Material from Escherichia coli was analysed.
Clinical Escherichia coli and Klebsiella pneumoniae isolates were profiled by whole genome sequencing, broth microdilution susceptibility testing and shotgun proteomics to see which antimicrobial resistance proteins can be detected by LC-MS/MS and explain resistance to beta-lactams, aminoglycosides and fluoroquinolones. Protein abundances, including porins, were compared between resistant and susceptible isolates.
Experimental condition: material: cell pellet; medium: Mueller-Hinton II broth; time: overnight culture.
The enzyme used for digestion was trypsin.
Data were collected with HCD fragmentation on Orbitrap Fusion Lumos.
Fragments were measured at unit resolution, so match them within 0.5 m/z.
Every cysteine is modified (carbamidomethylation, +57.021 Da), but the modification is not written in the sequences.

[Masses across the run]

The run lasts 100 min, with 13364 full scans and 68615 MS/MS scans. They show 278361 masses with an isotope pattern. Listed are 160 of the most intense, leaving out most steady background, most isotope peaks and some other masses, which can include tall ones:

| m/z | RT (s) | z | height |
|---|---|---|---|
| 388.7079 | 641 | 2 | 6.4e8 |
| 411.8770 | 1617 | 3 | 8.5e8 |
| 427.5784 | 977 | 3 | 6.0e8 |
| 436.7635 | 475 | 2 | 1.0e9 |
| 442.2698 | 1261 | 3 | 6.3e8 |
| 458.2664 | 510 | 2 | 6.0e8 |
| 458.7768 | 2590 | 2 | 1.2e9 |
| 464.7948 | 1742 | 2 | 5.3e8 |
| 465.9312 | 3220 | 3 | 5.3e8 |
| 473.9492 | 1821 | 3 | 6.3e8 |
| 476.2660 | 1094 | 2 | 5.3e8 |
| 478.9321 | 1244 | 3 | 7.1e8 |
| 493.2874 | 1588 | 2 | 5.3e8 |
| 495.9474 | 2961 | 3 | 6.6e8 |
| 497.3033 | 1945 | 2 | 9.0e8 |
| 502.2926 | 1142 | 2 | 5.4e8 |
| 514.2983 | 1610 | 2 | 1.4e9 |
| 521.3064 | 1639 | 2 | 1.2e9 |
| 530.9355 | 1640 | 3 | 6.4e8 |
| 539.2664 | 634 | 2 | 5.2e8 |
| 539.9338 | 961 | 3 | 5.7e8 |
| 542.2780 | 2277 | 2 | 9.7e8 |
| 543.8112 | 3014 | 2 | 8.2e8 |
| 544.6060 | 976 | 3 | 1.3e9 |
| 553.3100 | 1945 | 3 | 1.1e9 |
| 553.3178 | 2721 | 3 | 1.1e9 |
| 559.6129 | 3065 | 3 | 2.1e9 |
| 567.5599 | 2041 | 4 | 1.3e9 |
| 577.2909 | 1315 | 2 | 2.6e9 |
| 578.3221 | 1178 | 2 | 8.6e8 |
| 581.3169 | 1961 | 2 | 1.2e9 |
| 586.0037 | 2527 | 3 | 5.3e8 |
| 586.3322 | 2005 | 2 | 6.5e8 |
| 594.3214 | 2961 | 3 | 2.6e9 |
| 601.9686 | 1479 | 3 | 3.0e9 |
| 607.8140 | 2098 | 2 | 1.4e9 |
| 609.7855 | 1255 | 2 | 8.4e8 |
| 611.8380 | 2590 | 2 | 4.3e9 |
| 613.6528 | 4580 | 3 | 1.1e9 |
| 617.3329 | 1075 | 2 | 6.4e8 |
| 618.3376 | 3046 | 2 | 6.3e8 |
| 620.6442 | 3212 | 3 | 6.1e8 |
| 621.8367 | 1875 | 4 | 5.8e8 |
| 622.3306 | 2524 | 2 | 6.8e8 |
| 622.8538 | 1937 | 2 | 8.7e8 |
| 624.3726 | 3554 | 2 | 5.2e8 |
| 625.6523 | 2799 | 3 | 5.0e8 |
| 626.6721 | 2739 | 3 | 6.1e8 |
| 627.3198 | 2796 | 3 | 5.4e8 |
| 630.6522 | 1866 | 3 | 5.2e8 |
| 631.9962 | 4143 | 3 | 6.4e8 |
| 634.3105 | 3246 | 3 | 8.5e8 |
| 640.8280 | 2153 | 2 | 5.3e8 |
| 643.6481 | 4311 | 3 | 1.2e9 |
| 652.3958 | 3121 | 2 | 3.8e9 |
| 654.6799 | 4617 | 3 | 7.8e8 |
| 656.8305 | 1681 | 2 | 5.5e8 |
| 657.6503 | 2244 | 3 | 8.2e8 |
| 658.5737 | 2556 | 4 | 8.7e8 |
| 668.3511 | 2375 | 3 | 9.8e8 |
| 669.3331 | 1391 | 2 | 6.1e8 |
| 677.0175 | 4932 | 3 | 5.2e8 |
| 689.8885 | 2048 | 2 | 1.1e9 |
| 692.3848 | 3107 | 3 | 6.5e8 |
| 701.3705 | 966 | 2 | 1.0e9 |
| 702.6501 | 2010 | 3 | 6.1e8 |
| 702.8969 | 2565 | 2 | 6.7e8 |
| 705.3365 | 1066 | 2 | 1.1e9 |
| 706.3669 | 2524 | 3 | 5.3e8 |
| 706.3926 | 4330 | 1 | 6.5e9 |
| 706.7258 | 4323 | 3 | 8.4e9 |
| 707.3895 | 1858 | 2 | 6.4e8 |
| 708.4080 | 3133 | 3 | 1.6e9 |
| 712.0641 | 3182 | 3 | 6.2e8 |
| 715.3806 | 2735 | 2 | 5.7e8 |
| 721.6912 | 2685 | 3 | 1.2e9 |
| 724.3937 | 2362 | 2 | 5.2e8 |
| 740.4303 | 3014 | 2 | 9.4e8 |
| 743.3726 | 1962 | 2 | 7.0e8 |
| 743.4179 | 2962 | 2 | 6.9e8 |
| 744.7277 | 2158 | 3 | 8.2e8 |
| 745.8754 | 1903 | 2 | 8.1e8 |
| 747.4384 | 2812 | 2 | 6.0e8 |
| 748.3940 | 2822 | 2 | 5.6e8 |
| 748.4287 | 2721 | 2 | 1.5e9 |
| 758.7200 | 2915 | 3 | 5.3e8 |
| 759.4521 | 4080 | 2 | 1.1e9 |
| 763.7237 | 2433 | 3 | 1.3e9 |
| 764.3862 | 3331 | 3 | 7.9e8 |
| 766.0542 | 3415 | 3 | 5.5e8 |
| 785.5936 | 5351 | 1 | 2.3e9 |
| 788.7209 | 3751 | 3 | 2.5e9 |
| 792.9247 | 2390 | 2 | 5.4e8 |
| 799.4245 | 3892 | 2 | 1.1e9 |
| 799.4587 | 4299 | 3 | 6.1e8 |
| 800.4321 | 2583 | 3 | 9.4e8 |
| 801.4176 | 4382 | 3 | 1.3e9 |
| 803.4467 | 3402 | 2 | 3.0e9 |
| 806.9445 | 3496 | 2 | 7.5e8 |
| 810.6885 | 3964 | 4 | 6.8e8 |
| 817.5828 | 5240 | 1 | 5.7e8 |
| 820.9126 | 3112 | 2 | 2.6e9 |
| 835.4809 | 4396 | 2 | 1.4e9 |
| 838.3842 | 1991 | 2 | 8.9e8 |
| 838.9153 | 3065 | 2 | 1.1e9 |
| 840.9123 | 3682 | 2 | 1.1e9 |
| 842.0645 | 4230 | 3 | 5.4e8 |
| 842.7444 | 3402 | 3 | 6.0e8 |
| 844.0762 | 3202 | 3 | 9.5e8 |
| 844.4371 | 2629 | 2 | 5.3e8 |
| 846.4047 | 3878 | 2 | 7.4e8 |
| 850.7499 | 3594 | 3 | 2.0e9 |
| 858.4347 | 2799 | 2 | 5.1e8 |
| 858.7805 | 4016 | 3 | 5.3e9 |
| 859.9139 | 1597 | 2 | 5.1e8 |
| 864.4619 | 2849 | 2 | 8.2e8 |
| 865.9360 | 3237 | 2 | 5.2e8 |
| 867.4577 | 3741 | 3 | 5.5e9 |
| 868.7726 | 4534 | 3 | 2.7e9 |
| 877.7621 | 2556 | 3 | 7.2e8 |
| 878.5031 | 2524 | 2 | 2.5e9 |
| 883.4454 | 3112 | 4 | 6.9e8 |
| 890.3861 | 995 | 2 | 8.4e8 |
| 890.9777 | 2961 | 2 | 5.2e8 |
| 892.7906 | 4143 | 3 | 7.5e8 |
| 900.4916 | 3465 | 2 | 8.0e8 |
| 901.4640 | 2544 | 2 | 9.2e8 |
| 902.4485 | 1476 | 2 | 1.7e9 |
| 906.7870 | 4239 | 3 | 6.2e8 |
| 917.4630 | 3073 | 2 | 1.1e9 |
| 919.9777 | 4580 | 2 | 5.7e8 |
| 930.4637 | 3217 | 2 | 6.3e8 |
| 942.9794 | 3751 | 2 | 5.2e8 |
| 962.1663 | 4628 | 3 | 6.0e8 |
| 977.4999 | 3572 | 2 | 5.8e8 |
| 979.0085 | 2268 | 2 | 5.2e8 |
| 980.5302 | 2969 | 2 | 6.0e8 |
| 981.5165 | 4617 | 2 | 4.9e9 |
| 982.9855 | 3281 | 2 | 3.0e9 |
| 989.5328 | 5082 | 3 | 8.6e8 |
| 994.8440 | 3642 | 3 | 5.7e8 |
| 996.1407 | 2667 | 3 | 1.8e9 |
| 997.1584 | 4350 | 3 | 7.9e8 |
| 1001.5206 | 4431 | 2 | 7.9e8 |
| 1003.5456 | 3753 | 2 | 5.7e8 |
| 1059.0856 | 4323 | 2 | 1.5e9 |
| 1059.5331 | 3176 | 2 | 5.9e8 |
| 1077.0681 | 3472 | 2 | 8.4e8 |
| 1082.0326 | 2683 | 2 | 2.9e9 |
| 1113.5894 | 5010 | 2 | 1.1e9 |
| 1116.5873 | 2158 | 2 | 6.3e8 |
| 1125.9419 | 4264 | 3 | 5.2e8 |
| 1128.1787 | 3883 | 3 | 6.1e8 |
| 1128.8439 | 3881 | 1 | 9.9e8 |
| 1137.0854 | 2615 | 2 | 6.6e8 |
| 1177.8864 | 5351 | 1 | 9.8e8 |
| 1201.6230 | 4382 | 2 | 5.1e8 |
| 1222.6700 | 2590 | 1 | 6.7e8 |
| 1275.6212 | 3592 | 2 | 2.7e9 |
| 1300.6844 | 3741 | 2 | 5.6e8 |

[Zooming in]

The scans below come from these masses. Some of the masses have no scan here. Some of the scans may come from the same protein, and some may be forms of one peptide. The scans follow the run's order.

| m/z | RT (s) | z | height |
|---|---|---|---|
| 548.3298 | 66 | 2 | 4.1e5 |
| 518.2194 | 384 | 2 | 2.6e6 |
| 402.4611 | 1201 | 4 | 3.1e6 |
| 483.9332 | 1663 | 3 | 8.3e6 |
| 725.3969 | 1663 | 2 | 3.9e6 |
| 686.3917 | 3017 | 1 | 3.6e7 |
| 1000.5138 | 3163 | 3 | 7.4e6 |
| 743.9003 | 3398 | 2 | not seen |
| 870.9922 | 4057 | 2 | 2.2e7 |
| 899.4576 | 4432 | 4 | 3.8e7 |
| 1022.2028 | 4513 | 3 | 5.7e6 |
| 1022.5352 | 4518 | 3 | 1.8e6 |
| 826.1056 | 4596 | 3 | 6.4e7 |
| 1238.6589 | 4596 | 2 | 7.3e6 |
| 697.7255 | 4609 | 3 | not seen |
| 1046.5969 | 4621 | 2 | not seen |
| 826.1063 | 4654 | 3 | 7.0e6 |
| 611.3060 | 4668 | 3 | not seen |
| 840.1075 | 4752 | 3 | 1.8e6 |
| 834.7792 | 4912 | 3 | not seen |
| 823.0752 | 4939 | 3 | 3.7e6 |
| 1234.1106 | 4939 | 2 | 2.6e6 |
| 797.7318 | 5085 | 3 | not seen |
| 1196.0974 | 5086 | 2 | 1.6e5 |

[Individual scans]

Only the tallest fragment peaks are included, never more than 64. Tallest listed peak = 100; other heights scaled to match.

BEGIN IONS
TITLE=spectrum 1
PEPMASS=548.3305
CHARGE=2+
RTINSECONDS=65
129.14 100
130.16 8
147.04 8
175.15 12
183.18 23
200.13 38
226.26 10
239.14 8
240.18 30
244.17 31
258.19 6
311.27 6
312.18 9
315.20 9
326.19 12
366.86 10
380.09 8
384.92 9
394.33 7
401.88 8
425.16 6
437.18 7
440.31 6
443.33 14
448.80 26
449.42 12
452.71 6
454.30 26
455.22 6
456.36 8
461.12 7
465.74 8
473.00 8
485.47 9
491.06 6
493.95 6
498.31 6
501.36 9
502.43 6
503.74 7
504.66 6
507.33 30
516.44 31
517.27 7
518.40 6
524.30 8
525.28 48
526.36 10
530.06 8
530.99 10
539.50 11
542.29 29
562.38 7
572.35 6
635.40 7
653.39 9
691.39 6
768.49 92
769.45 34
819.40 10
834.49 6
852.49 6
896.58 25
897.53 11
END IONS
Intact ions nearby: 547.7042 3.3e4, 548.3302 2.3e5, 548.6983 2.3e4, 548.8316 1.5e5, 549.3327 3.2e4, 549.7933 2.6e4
Possible sequences:
- AQKPVEKAPK: 99%
Source protein: RNA chaperone ProQ (proQ, Q8XCM4)
Peaks accounted for: y1-18 at 129.14 | y1 at 147.04 | b2-17 at 183.18 | b2 at 200.13 | y2-18 at 226.26 | y2 at 244.17 | b3-17 at 311.27 | y3 at 315.20 | y7^2 at 384.92 | y4 at 443.33 | y8^2 at 448.80 | b5-17 at 507.33 | b5 at 524.30 | p-18^2 at 539.50 | y5 at 572.35 | b6-18 at 635.40 | b6 at 653.39 | y7 at 768.49 | y7 13C at 769.45 | b8-18 at 834.49 | b8 at 852.49 | y8 at 896.58 | y8 13C at 897.53

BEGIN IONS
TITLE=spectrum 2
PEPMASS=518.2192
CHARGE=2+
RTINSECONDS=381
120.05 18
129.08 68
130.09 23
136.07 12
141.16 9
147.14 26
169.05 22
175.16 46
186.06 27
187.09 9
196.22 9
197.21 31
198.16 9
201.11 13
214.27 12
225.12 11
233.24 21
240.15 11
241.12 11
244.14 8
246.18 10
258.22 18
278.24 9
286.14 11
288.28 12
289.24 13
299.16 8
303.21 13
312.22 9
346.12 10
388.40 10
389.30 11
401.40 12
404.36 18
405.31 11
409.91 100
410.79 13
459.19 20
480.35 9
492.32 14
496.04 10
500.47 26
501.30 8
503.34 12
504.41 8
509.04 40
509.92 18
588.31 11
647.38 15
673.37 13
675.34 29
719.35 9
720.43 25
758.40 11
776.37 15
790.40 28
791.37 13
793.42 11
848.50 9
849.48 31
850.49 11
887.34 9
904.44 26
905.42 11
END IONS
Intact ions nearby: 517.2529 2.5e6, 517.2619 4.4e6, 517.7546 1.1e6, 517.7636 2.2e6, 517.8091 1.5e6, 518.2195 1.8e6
Possible sequences:
- MNDSEFHR: 98%
Source protein: Iron-sulfur cluster assembly protein CyaY (cyaY, Q8XAP0)
Peaks accounted for: imm(F) at 120.05 | y1 at 175.16 | b2 at 246.18 | y2 at 312.22 | y3 at 459.19 | p-18^2 at 509.04 | y4 at 588.31 | y5 at 675.34 | y6 at 790.40 | y6 13C at 791.37 | y7 at 904.44 | y7 13C at 905.42

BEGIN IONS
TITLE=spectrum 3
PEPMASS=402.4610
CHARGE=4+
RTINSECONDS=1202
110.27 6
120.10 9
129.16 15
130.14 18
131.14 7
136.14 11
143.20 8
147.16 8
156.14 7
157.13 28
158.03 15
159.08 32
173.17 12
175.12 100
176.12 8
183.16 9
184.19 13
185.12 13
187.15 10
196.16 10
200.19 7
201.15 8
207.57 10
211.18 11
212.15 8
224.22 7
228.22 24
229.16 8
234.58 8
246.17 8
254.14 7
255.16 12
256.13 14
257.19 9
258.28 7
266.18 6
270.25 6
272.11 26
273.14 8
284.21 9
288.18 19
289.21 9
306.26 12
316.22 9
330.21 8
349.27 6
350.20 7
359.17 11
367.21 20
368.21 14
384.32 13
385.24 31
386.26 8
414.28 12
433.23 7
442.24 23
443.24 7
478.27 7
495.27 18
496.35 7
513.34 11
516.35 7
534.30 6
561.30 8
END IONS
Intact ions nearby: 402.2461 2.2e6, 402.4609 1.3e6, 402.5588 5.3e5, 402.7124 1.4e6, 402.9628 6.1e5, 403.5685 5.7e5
Possible sequences:
- RVWVSNPSWPNHK: 99%
Source protein: Aspartate aminotransferase (aspC, P00509)
Peaks accounted for: y1 at 147.16 | imm(W) at 159.08 | a2 at 228.22 | b2 at 256.13 | y2-18 at 266.18 | y2 at 284.21 | a3 at 414.28 | y7^2 at 433.23 | b3 at 442.24 | b3 13C at 443.24 | y4 at 495.27 | y4 13C at 496.35

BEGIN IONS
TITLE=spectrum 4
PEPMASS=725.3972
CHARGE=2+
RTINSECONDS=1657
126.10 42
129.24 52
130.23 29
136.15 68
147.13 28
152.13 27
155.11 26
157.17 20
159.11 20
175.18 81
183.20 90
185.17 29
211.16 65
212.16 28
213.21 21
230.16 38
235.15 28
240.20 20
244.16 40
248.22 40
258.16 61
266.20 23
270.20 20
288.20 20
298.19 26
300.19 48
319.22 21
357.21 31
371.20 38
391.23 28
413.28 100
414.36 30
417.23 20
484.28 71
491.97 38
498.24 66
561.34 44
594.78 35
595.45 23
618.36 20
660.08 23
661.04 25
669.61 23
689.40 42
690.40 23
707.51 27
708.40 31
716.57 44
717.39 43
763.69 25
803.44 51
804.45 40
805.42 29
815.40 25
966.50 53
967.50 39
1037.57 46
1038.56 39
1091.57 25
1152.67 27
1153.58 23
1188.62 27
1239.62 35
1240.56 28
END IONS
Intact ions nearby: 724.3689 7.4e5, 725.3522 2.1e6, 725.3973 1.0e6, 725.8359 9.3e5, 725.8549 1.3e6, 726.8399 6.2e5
Possible sequences:
- QEPLHQVWLATK: 99%
Source protein: Iron-sulfur cluster assembly protein CyaY (cyaY, Q8XAP0)
Peaks accounted for: y1-18 at 129.24 | y1 at 147.13 | imm(W) at 159.11 | a2 at 230.16 | b2-18 at 240.20 | y2 at 248.22 | b2 at 258.16 | y3 at 319.22 | y8^2 at 491.97 | y5 at 618.36 | p-18^2 at 716.57 | b7-17 at 815.40

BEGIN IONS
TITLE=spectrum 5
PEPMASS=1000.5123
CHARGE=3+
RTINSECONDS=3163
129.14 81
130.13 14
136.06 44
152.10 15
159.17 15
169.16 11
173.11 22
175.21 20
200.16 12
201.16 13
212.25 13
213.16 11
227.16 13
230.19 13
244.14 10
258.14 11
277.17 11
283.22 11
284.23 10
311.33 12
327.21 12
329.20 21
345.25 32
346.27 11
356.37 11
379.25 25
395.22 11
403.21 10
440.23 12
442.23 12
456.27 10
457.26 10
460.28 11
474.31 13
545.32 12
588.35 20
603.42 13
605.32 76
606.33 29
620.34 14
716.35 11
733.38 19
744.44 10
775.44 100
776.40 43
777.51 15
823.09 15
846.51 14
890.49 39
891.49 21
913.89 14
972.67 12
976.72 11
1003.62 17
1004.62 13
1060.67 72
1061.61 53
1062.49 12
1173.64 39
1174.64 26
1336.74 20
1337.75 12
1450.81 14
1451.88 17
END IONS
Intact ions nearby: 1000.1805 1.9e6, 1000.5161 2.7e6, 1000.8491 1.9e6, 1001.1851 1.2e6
Possible sequences:
- KAEQYLLENETTKNYLGIDGIPEFGR isolated at M+1: 70%
- KAEQYLLENETTKN[Deamidated]YLGIDGIPEFGR: 15%
Source protein: Aspartate aminotransferase (aspC, P00509)
Fragments explained for the first candidate: imm(Y) at 136.06 | y1 at 175.21 | b2 at 200.16 | b3 at 329.20 | y3 at 379.25 | b4-17 at 440.23 | b9^2 at 545.32 | y5-17 at 588.35 | y5 at 605.32 | y5 13C at 606.33 | b5 at 620.34 | b6-17 at 716.35 | b6 at 733.38 | y7 at 775.44 | y7 13C at 776.40 | b14-18^2 at 823.09 | b7 at 846.51 | y8 at 890.49 | y8 13C at 891.49 | b15^2 at 913.89 | y9 at 1003.62 | y9 13C at 1004.62 | y10 at 1060.67 | y10 13C at 1061.61 | y11 at 1173.64 | y11 13C at 1174.64 | y12 at 1336.74 | y12 13C at 1337.75 | y13 at 1450.81

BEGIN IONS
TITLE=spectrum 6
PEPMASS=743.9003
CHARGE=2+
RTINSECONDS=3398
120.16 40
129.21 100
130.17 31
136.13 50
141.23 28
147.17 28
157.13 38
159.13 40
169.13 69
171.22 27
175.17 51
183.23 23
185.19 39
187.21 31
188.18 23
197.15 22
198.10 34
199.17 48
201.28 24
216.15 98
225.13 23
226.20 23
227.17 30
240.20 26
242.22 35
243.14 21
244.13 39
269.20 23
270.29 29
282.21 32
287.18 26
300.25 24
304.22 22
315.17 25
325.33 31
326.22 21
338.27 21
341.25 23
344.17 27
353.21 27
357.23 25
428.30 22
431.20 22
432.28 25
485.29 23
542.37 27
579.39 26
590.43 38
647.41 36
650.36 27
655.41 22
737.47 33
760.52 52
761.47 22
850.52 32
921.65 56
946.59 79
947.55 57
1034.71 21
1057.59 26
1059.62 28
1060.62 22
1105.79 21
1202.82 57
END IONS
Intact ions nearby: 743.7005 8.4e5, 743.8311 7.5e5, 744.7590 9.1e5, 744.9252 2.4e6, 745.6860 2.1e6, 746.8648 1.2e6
Possible sequences:
- LADQLWLTIEER: 99%
Source protein: Iron-sulfur cluster assembly protein CyaY (cyaY, Q8XAP0)
Peaks accounted for: a2 or y1-18 at 157.13 | imm(W) at 159.13 | y1 at 175.17 | b2 at 185.19 | b3-18 at 282.21 | y2-17 at 287.18 | b3 at 300.25 | y2 at 304.22 | b4 at 428.30 | y5 at 647.41 | y6 at 760.52 | y6 13C at 761.47 | y7 at 946.59 | y7 13C at 947.55 | y8 at 1059.62 | y8 13C at 1060.62

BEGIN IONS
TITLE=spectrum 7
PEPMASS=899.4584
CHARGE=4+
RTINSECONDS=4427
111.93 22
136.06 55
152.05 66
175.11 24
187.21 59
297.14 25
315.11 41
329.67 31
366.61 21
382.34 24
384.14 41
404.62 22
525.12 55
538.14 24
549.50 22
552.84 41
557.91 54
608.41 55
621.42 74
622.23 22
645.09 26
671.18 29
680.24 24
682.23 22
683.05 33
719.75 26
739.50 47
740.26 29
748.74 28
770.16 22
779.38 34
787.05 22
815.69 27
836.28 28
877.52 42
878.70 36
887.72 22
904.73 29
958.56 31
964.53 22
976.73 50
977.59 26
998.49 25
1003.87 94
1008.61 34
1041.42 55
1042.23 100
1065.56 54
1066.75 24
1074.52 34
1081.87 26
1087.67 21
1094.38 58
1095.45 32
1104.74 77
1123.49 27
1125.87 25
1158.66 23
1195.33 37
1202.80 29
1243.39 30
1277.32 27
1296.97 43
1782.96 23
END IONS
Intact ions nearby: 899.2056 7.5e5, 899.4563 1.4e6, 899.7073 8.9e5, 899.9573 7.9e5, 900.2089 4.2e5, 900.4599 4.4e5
Possible sequences:
- DAQSALTVSETTFGRDFNEALVHQVVVAYAAGAR isolated at M+1: 85%
Source protein: Large ribosomal subunit protein uL4 (rplD, P60725)
Peaks accounted for: imm(Y) at 136.06 | y1 at 175.11 | b2 at 187.21 | b3-18 at 297.14 | b3 at 315.11 | y6 at 608.41 | y12^2 at 621.42 | y13^2 at 671.18 | y21^3 at 748.74 | y9 at 877.52 | y10 at 976.73 | y10 13C at 977.59 | y28^3 at 1003.87 | y29^3 at 1041.42 | b30^3 at 1074.52 | y11-17 at 1087.67 | y11 at 1104.74 | y24^2 at 1296.97

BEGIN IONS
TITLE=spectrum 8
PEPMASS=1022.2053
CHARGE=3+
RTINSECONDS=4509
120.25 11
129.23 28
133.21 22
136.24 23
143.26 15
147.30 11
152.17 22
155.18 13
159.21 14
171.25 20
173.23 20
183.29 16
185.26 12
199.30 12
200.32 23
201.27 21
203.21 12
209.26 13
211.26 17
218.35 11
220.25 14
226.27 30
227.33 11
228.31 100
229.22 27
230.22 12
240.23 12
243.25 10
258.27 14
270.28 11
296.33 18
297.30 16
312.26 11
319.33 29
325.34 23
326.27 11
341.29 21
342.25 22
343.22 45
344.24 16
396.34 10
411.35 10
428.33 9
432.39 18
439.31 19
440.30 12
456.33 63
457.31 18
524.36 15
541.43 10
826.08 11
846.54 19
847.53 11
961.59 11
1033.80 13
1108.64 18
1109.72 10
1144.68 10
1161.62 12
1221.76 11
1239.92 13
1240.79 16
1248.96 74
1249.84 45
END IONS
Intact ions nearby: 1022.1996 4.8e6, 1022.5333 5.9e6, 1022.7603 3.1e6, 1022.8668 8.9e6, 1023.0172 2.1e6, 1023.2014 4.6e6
Possible sequences:
- INLDIPGAVAQALREDLGGTVDANNDITAK: 90%
Source protein: Nicotinate-nucleotide pyrophosphorylase [carboxylating] (nadC, P30011)
Peaks accounted for: y1-18 at 129.23 | y1 at 147.30 | a2 or y2-18 at 200.32 | y2 at 218.35 | b2 at 228.31 | y3 at 319.33 | b3 at 341.29 | a4 at 428.33 | y4 at 432.39 | b4-17 at 439.31 | b4 at 456.33 | b4 13C at 457.31 | a5 at 541.43 | y8 at 846.54 | y8 13C at 847.53 | y9 at 961.59 | y11-17 at 1144.68 | y11 at 1161.62 | y25^2 at 1248.96

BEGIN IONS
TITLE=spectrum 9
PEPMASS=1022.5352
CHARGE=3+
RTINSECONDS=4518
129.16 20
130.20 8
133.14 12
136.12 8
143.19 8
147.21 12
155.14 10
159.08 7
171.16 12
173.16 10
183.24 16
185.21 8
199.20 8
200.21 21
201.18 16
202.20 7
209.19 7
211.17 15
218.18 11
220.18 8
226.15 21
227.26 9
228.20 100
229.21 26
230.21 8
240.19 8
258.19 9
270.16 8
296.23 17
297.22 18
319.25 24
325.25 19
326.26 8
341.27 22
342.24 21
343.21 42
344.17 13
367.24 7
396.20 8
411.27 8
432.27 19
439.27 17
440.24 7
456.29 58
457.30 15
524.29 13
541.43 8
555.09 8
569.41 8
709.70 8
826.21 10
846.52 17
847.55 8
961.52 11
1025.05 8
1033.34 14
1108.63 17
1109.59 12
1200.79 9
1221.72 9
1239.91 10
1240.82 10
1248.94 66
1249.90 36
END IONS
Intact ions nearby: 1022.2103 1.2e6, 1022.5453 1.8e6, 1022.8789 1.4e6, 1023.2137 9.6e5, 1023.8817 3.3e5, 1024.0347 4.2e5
Possible sequences:
- INLDIPGAVAQALREDLGGTVDANNDITAK isolated at M+1: 80%
- INLDIPGAVAQ[Deamidated]ALREDLGGTVDANNDITAK: 5%
Source protein: Nicotinate-nucleotide pyrophosphorylase [carboxylating] (nadC, P30011)
Fragments explained for the first candidate: y1-18 at 129.16 | y1 at 147.21 | b3^2 at 171.16 | a2 or y2-18 at 200.21 | b2-17 at 211.17 | y2 at 218.18 | b2 at 228.20 | y3 at 319.25 | b3 at 341.27 | y4 at 432.27 | b4-17 at 439.27 | b4 at 456.29 | b4 13C at 457.30 | a5 at 541.43 | b5 at 569.41 | y8 at 846.52 | y8 13C at 847.55 | y9 at 961.52 | y25^2 at 1248.94

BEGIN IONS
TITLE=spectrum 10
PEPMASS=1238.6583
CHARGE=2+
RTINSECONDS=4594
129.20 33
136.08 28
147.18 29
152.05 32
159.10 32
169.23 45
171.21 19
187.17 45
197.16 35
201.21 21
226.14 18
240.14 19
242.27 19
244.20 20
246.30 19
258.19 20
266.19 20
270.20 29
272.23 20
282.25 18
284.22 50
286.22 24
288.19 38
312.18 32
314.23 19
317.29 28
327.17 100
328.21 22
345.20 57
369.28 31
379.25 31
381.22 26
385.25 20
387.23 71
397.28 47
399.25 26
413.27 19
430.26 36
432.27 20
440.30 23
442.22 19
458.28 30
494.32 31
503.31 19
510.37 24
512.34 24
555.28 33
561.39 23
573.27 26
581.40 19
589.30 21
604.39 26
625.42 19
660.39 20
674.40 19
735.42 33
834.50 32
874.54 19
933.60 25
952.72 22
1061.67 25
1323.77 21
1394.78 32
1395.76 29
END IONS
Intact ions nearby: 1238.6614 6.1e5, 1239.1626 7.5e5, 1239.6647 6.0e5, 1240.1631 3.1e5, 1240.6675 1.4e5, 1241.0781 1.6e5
Possible sequences:
- DATGIDPVSLIAFDKVVMTADAVK: 99%
Source protein: Large ribosomal subunit protein uL4 (rplD, P60725)
Peaks accounted for: y1-18 at 129.20 | y1 at 147.18 | a2 at 159.10 | b2 at 187.17 | y2 at 246.30 | b3-18 at 270.20 | b3 at 288.19 | y3 at 317.29 | b4-18 at 327.17 | b4 at 345.20 | a5 at 430.26 | y4 at 432.27 | b5-18 at 440.30 | b5 at 458.28 | y5 at 503.31 | b6-18 at 555.28 | b6 at 573.27 | y6 at 604.39 | y7 at 735.42 | y8 at 834.50 | y9 at 933.60 | y18^2 at 952.72 | y10 at 1061.67 | y12 at 1323.77 | y13 at 1394.78 | y13 13C at 1395.76

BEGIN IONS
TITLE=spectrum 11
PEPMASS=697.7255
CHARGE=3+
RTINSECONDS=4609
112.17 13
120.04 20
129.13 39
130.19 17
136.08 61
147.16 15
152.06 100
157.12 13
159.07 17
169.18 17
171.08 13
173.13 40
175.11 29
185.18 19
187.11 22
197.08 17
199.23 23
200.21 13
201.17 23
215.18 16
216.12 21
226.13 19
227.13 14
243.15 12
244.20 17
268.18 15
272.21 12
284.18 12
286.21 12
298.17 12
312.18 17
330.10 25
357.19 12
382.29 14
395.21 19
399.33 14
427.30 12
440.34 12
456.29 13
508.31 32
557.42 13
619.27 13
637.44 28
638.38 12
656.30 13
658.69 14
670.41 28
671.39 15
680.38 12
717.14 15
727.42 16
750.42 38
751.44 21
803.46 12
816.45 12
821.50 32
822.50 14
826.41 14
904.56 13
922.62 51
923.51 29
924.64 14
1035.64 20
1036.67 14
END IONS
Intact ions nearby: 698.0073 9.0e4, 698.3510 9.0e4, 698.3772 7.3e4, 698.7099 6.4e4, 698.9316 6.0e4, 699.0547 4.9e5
Possible sequences:
- LKDDVVISSVITALELGYR: 99%
Source protein: Methylglyoxal reductase DkgB (dkgB, P30863)
Peaks accounted for: imm(Y) at 136.08 | y1-18 at 157.12 | y1 at 175.11 | b5^2 at 286.21 | b3 at 357.19 | y3 at 395.21 | y4 at 508.31 | y5 at 637.44 | y5 13C at 638.38 | b6 at 670.41 | y6 at 750.42 | y6 13C at 751.44 | y7-18 at 803.46 | y7 at 821.50 | y7 13C at 822.50 | y8-18 at 904.56 | y8 at 922.62 | y8 13C at 923.51 | y9 at 1035.64 | y9 13C at 1036.67

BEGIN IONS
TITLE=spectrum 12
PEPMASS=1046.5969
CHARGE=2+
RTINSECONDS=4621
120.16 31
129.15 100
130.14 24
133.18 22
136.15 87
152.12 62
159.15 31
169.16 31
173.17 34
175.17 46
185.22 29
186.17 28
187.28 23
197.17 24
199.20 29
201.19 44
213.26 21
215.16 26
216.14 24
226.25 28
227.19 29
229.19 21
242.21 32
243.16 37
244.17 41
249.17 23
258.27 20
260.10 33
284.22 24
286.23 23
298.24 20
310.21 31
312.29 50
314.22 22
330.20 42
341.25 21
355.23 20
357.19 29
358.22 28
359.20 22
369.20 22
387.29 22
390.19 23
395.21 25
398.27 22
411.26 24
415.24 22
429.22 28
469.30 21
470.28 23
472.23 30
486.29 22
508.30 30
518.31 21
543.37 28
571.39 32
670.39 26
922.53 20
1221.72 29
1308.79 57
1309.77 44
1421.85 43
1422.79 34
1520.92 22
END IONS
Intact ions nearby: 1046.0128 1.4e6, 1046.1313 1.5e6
Possible sequences:
- LKDDVVISSVITALELGYR isolated at M+1: 99%
Source protein: Methylglyoxal reductase DkgB (dkgB, P30863)
Peaks accounted for: imm(Y) at 136.15 | y1 at 175.17 | b2 at 242.21 | b3 at 357.19 | y3 at 395.21 | b4 at 472.23 | y4 at 508.30 | y9^2 at 518.31 | a5 at 543.37 | b5 at 571.39 | b6 at 670.39 | y8 at 922.53 | y11 at 1221.72 | y12 at 1308.79 | y12 13C at 1309.77 | y13 at 1421.85 | y13 13C at 1422.79 | y14 at 1520.92

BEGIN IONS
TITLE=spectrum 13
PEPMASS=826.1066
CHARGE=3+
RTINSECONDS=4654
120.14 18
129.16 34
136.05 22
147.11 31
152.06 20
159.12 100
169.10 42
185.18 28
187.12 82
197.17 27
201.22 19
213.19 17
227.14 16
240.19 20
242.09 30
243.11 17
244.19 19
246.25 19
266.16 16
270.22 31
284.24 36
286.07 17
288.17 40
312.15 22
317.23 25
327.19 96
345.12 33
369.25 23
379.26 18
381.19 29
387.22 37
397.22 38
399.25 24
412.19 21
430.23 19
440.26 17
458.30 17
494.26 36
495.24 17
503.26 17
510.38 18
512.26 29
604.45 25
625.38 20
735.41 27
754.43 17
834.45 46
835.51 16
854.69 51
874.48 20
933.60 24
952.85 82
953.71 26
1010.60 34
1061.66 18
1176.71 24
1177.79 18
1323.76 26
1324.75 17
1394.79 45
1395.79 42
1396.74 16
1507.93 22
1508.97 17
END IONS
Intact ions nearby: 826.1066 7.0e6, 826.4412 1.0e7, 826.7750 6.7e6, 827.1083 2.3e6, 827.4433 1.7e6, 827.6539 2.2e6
Same neutral mass as scan 10, in a different charge state. The peaks in common include scan 10's y6, y7, y8, y9, y10, y12, y13 and y18^2.
Possible sequences:
- DATGIDPVSLIAFDKVVMTADAVK: 99%
Source protein: Large ribosomal subunit protein uL4 (rplD, P60725)
Peaks accounted for: imm(F) at 120.14 | y1-18 at 129.16 | y1 at 147.11 | a2 at 159.12 | b2-18 at 169.10 | b2 at 187.12 | y2 at 246.25 | b3-18 at 270.22 | b3 at 288.17 | y3 at 317.23 | b4-18 at 327.19 | b4 at 345.12 | a5 at 430.23 | b5-18 at 440.26 | b5 at 458.30 | y5 at 503.26 | y6 at 604.45 | y7 at 735.41 | y14^2 at 754.43 | y8 at 834.45 | y8 13C at 835.51 | y16^2 at 854.69 | y9 at 933.60 | y18^2 at 952.85 | y10 at 1061.66 | y11 at 1176.71 | y11 13C at 1177.79 | y12 at 1323.76 | y12 13C at 1324.75 | y13 at 1394.79 | y13 13C at 1395.79 | y14 at 1507.93 | y14 13C at 1508.97

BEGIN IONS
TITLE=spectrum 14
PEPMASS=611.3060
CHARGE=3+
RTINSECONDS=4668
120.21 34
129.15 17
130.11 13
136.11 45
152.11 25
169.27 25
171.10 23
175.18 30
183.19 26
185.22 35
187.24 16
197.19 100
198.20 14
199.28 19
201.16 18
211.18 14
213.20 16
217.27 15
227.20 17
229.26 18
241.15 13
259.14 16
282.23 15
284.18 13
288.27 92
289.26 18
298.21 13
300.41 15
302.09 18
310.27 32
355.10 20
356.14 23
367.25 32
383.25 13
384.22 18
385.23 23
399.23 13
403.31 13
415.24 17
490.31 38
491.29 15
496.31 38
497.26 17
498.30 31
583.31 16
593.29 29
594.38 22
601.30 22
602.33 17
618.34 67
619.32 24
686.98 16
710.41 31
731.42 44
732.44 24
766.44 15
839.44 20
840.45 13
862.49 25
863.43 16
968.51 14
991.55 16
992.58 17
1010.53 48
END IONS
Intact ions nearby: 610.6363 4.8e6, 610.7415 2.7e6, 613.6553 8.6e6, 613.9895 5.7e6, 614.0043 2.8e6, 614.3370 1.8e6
Possible sequences: no reliable match

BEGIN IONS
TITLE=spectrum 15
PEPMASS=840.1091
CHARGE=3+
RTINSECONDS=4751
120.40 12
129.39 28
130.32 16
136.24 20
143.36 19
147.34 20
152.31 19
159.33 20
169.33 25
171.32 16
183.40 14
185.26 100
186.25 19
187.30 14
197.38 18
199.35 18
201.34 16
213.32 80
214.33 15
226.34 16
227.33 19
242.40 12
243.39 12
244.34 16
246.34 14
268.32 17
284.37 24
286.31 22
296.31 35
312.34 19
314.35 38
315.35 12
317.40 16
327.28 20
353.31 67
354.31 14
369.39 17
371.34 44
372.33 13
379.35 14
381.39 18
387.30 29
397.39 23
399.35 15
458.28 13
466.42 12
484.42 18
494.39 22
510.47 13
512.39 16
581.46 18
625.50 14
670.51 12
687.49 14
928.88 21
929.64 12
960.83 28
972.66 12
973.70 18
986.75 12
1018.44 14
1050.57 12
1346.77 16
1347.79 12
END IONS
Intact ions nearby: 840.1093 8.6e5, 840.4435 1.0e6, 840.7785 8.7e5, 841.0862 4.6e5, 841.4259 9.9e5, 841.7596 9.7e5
Possible sequences:
- [Delta:H(2)C(2)]-DATGIDPVSLIAFDKVVM[Oxidation]TADAVK: 40%
Source protein: Large ribosomal subunit protein uL4 (rplD, P60725), if the peptide is right
Peaks accounted for: imm(F) at 120.40 | y1 at 147.34 | y3^2 at 159.33 | a2 at 185.26 | b2 at 213.32 | y2 at 246.34 | a3 at 286.31 | b3-18 at 296.31 | b3 at 314.35 | y3 at 317.40 | b4-18 at 353.31 | b4-18 13C at 354.31 | b4 at 371.34 | b4 13C at 372.33 | b5-18 at 466.42 | b5 at 484.42 | b6-18 or b12-18^2 at 581.46 | y12^2 at 670.51 | y18^2 at 960.83 | y19^2 at 1018.44

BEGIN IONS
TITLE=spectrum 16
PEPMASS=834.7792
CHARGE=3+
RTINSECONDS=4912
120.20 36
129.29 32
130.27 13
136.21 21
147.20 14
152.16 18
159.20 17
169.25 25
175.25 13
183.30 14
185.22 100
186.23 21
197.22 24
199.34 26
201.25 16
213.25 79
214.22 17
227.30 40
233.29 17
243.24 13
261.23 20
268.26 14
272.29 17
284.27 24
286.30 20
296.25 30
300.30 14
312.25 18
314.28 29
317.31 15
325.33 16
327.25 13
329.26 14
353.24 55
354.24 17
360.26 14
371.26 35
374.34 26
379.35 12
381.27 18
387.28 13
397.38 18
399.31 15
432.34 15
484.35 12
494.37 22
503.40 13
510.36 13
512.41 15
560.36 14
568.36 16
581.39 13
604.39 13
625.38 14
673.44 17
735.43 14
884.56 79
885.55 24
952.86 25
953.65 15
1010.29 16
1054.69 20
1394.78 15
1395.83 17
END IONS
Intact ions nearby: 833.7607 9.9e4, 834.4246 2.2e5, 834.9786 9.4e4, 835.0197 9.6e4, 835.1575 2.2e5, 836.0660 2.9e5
Compared with scan 10, the neutral mass is about 26.01 Da heavier. Shared peaks include that scan's y1, y3, y4, y5, y6, y7, y13 and y18^2. Moved by the same mass: scan 10's b2 to 213.25, b3 to 314.28, b4 to 371.26, b5 to 484.35.
Possible sequences:
- [Delta:H(2)C(2)]-DATGIDPVSLIAFDKVVMTADAVK: 85%
Source protein: Large ribosomal subunit protein uL4 (rplD, P60725)
Peaks accounted for: imm(F) at 120.20 | y1-18 at 129.29 | y1 at 147.20 | y3^2 at 159.20 | a2 at 185.22 | b2 at 213.25 | a3 at 286.30 | b3-18 at 296.25 | y3-17 or b6^2 at 300.30 | b3 at 314.28 | y3 at 317.31 | b4-18 at 353.24 | b4-18 13C at 354.24 | b4 at 371.26 | y4 at 432.34 | b5 at 484.35 | y5 at 503.40 | b6-18 or b12-18^2 at 581.39 | y6 at 604.39 | y7 at 735.43 | b17^2 at 884.56 | y18^2 at 952.86 | y19^2 at 1010.29 | y13 at 1394.78

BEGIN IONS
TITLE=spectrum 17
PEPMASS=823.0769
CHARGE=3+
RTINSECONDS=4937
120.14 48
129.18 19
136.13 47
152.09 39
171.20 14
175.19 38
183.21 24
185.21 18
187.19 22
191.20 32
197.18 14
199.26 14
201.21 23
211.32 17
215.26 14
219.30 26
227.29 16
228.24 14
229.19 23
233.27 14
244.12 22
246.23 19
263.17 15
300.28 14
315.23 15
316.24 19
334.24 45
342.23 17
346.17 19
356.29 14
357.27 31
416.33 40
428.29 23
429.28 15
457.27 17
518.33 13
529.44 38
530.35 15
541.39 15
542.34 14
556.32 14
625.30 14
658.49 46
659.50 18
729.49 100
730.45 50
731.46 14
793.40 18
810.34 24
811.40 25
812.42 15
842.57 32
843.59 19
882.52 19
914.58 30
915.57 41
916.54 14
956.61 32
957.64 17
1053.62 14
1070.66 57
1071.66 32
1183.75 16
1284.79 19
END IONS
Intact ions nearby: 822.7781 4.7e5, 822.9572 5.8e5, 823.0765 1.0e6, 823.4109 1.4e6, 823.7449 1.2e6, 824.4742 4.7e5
Possible sequences:
- AFDMCANPLYTLNNLAELGIAR: 99%
Source protein: PF03932 family protein CutC (cutC, P67826)
Peaks accounted for: imm(F) at 120.14 | imm(Y) at 136.13 | y1 at 175.19 | a2 at 191.20 | b2-18 at 201.21 | b2 at 219.30 | y2-17 at 229.19 | y2 at 246.23 | b3-18 at 316.24 | b3 at 334.24 | y3-17 at 342.23 | y4 at 416.33 | y5 at 529.44 | y5 13C at 530.35 | b5 at 625.30 | y6 at 658.49 | y6 13C at 659.50 | y7 at 729.49 | y7 13C at 730.45 | b7-17 at 793.40 | b7 at 810.34 | y8 at 842.57 | y8 13C at 843.59 | y9 at 956.61 | y9 13C at 957.64 | y10-17 at 1053.62 | y10 at 1070.66 | y10 13C at 1071.66 | y11 at 1183.75 | y12 at 1284.79

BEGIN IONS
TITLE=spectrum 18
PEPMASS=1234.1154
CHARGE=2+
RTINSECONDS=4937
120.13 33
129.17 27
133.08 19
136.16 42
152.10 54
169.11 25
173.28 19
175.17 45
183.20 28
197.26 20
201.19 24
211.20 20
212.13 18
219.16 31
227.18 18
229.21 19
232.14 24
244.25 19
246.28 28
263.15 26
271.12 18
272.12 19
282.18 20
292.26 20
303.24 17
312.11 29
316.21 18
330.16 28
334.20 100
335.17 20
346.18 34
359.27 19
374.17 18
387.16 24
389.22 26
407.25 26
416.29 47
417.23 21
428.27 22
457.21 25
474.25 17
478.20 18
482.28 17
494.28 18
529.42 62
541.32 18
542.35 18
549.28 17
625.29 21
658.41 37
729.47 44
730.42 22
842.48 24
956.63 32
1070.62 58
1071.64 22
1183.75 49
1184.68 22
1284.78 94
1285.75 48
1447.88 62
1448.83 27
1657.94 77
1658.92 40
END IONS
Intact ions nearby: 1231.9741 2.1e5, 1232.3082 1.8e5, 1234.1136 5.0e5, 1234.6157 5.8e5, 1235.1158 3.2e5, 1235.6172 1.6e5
The same neutral mass as scan 17, in a different charge state and at about the same time. Recurring here: that scan's y5, y6, y7, y8, y9, y10, y11 and y12.
Possible sequences:
- AFDMCANPLYTLNNLAELGIAR: 99%
Source protein: PF03932 family protein CutC (cutC, P67826)
Peaks accounted for: imm(F) at 120.13 | imm(Y) at 136.16 | y1 at 175.17 | b2-18 at 201.19 | b2 at 219.16 | y2-17 at 229.21 | y2 at 246.28 | b3-18 at 316.21 | b3 at 334.20 | y3 at 359.27 | y4 at 416.29 | y5 at 529.42 | b5 at 625.29 | y6 at 658.41 | y7 at 729.47 | y7 13C at 730.42 | y8 at 842.48 | y9 at 956.63 | y10 at 1070.62 | y10 13C at 1071.64 | y11 at 1183.75 | y11 13C at 1184.68 | y12 at 1284.78 | y12 13C at 1285.75 | y13 at 1447.88 | y13 13C at 1448.83 | y15 at 1657.94 | y15 13C at 1658.92

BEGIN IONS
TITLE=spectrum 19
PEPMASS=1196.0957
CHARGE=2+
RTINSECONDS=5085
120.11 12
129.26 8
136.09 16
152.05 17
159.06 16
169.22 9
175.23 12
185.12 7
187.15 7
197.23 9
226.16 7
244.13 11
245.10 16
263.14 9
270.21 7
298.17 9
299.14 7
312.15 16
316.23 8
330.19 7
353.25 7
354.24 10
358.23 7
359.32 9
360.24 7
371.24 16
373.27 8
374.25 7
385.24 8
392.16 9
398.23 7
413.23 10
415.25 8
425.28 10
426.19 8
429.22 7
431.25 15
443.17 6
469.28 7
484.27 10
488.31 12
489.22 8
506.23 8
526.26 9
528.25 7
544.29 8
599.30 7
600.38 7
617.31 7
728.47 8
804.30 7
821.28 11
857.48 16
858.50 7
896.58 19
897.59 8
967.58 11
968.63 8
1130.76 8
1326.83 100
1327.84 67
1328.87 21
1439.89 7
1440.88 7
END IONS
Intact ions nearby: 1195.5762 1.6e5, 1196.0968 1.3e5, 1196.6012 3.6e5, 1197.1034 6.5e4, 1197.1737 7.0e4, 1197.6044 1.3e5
Possible sequences:
- ENFDEWMIPVYAPAPFIPVR: 99%
Source protein: Succinylornithine transaminase (astC, P77581)
Peaks accounted for: imm(F) at 120.11 | imm(Y) at 136.09 | imm(W) at 159.06 | y1 at 175.23 | b2-18 at 226.16 | b2 at 244.13 | y3-18 at 353.25 | y3-17 at 354.24 | y3 at 371.24 | b3-18 at 373.27 | y4 at 484.27 | b4-18 at 488.31 | b4 at 506.23 | b5-18 at 617.31 | y6 at 728.47 | b6-17 at 804.30 | b6 at 821.28 | y8 at 896.58 | y8 13C at 897.59 | y9 at 967.58 | y9 13C at 968.63 | y10 at 1130.76 | y12 at 1326.83 | y12 13C at 1327.84 | y13 at 1439.89 | y13 13C at 1440.88

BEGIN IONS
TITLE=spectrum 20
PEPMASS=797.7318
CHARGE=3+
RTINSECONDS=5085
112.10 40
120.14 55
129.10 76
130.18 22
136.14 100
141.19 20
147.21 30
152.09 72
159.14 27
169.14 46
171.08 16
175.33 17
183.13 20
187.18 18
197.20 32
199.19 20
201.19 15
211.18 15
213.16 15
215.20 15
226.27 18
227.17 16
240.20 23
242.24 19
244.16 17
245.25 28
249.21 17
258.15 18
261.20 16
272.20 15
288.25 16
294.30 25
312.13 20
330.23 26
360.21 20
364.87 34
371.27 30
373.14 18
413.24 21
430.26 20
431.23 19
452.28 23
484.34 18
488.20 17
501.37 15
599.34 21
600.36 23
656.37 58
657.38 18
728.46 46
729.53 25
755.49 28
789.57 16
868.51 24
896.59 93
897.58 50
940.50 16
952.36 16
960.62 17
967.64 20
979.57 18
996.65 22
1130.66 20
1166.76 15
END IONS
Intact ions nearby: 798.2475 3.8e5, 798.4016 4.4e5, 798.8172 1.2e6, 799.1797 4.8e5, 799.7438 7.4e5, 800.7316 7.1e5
Same neutral mass as scan 19, in a different charge state and at about the same time. Recurring here: scan 19's b2, y1, y3, y4, y6, y8, y9 and y10.
Possible sequences:
- ENFDEWMIPVYAPAPFIPVR: 90%
Source protein: Succinylornithine transaminase (astC, P77581)
Peaks accounted for: imm(F) at 120.14 | imm(Y) at 136.14 | imm(W) at 159.14 | y1 at 175.33 | b2 at 244.16 | y6^2 at 364.87 | y3 at 371.27 | b3-18 at 373.14 | y4 at 484.34 | b4-18 at 488.20 | y6 at 728.46 | y6 13C at 729.53 | y8 at 896.59 | y8 13C at 897.58 | b7 at 952.36 | y9 at 967.64 | y10 at 1130.66

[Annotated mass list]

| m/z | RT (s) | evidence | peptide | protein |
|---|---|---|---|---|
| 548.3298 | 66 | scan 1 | AQKPVEKAPK | proQ |
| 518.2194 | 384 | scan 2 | MNDSEFHR | cyaY |
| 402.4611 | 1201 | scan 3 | RVWVSNPSWPNHK | aspC |
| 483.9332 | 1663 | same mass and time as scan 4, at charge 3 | QEPLHQVWLATK | cyaY |
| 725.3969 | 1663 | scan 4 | QEPLHQVWLATK | cyaY |
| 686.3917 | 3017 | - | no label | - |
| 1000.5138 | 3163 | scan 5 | KAEQYLLENETTKNYLGIDGIPEFGR isolated at M+1 (modification uncertain) | aspC |
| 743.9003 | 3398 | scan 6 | LADQLWLTIEER | cyaY |
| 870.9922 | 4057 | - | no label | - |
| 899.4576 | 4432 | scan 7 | DAQSALTVSETTFGRDFNEALVHQVVVAYAAGAR isolated at M+1 | rplD |
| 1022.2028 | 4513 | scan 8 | INLDIPGAVAQALREDLGGTVDANNDITAK | nadC |
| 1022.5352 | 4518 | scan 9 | INLDIPGAVAQALREDLGGTVDANNDITAK isolated at M+1 (uncertain) | nadC |
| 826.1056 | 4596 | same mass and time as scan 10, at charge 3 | DATGIDPVSLIAFDKVVMTADAVK | rplD |
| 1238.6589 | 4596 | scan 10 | DATGIDPVSLIAFDKVVMTADAVK | rplD |
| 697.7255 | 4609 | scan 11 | LKDDVVISSVITALELGYR | dkgB |
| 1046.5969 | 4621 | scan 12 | LKDDVVISSVITALELGYR isolated at M+1 | dkgB |
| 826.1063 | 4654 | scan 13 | DATGIDPVSLIAFDKVVMTADAVK | rplD |
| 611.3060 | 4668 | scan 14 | no label | - |
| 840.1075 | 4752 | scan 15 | [Delta:H(2)C(2)]-DATGIDPVSLIAFDKVVM[Oxidation]TADAVK (only a guess) | rplD, if the peptide is right |
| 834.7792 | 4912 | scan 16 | [Delta:H(2)C(2)]-DATGIDPVSLIAFDKVVMTADAVK | rplD |
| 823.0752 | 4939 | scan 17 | AFDMCANPLYTLNNLAELGIAR | cutC |
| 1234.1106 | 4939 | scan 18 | AFDMCANPLYTLNNLAELGIAR | cutC |
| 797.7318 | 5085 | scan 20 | ENFDEWMIPVYAPAPFIPVR | astC |
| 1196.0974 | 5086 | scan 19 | ENFDEWMIPVYAPAPFIPVR | astC |

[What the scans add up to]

- Scans 2, 4 and 6: 3 peptides of Iron-sulfur cluster assembly protein CyaY (cyaY, Q8XAP0). These scans cover residues 1-20 and 54-65 of its 106 residues.
- Scans 3 and 5: 2 peptides of Aspartate aminotransferase (aspC, P00509). These scans cover residues 51-76 and 122-134 of its 396 residues.
- Scans 7, 10, 13 and 16: 2 peptides of Large ribosomal subunit protein uL4 (rplD, P60725). These scans cover residues 7-40 and 171-194 of its 201 residues. Scan 15 may belong here too.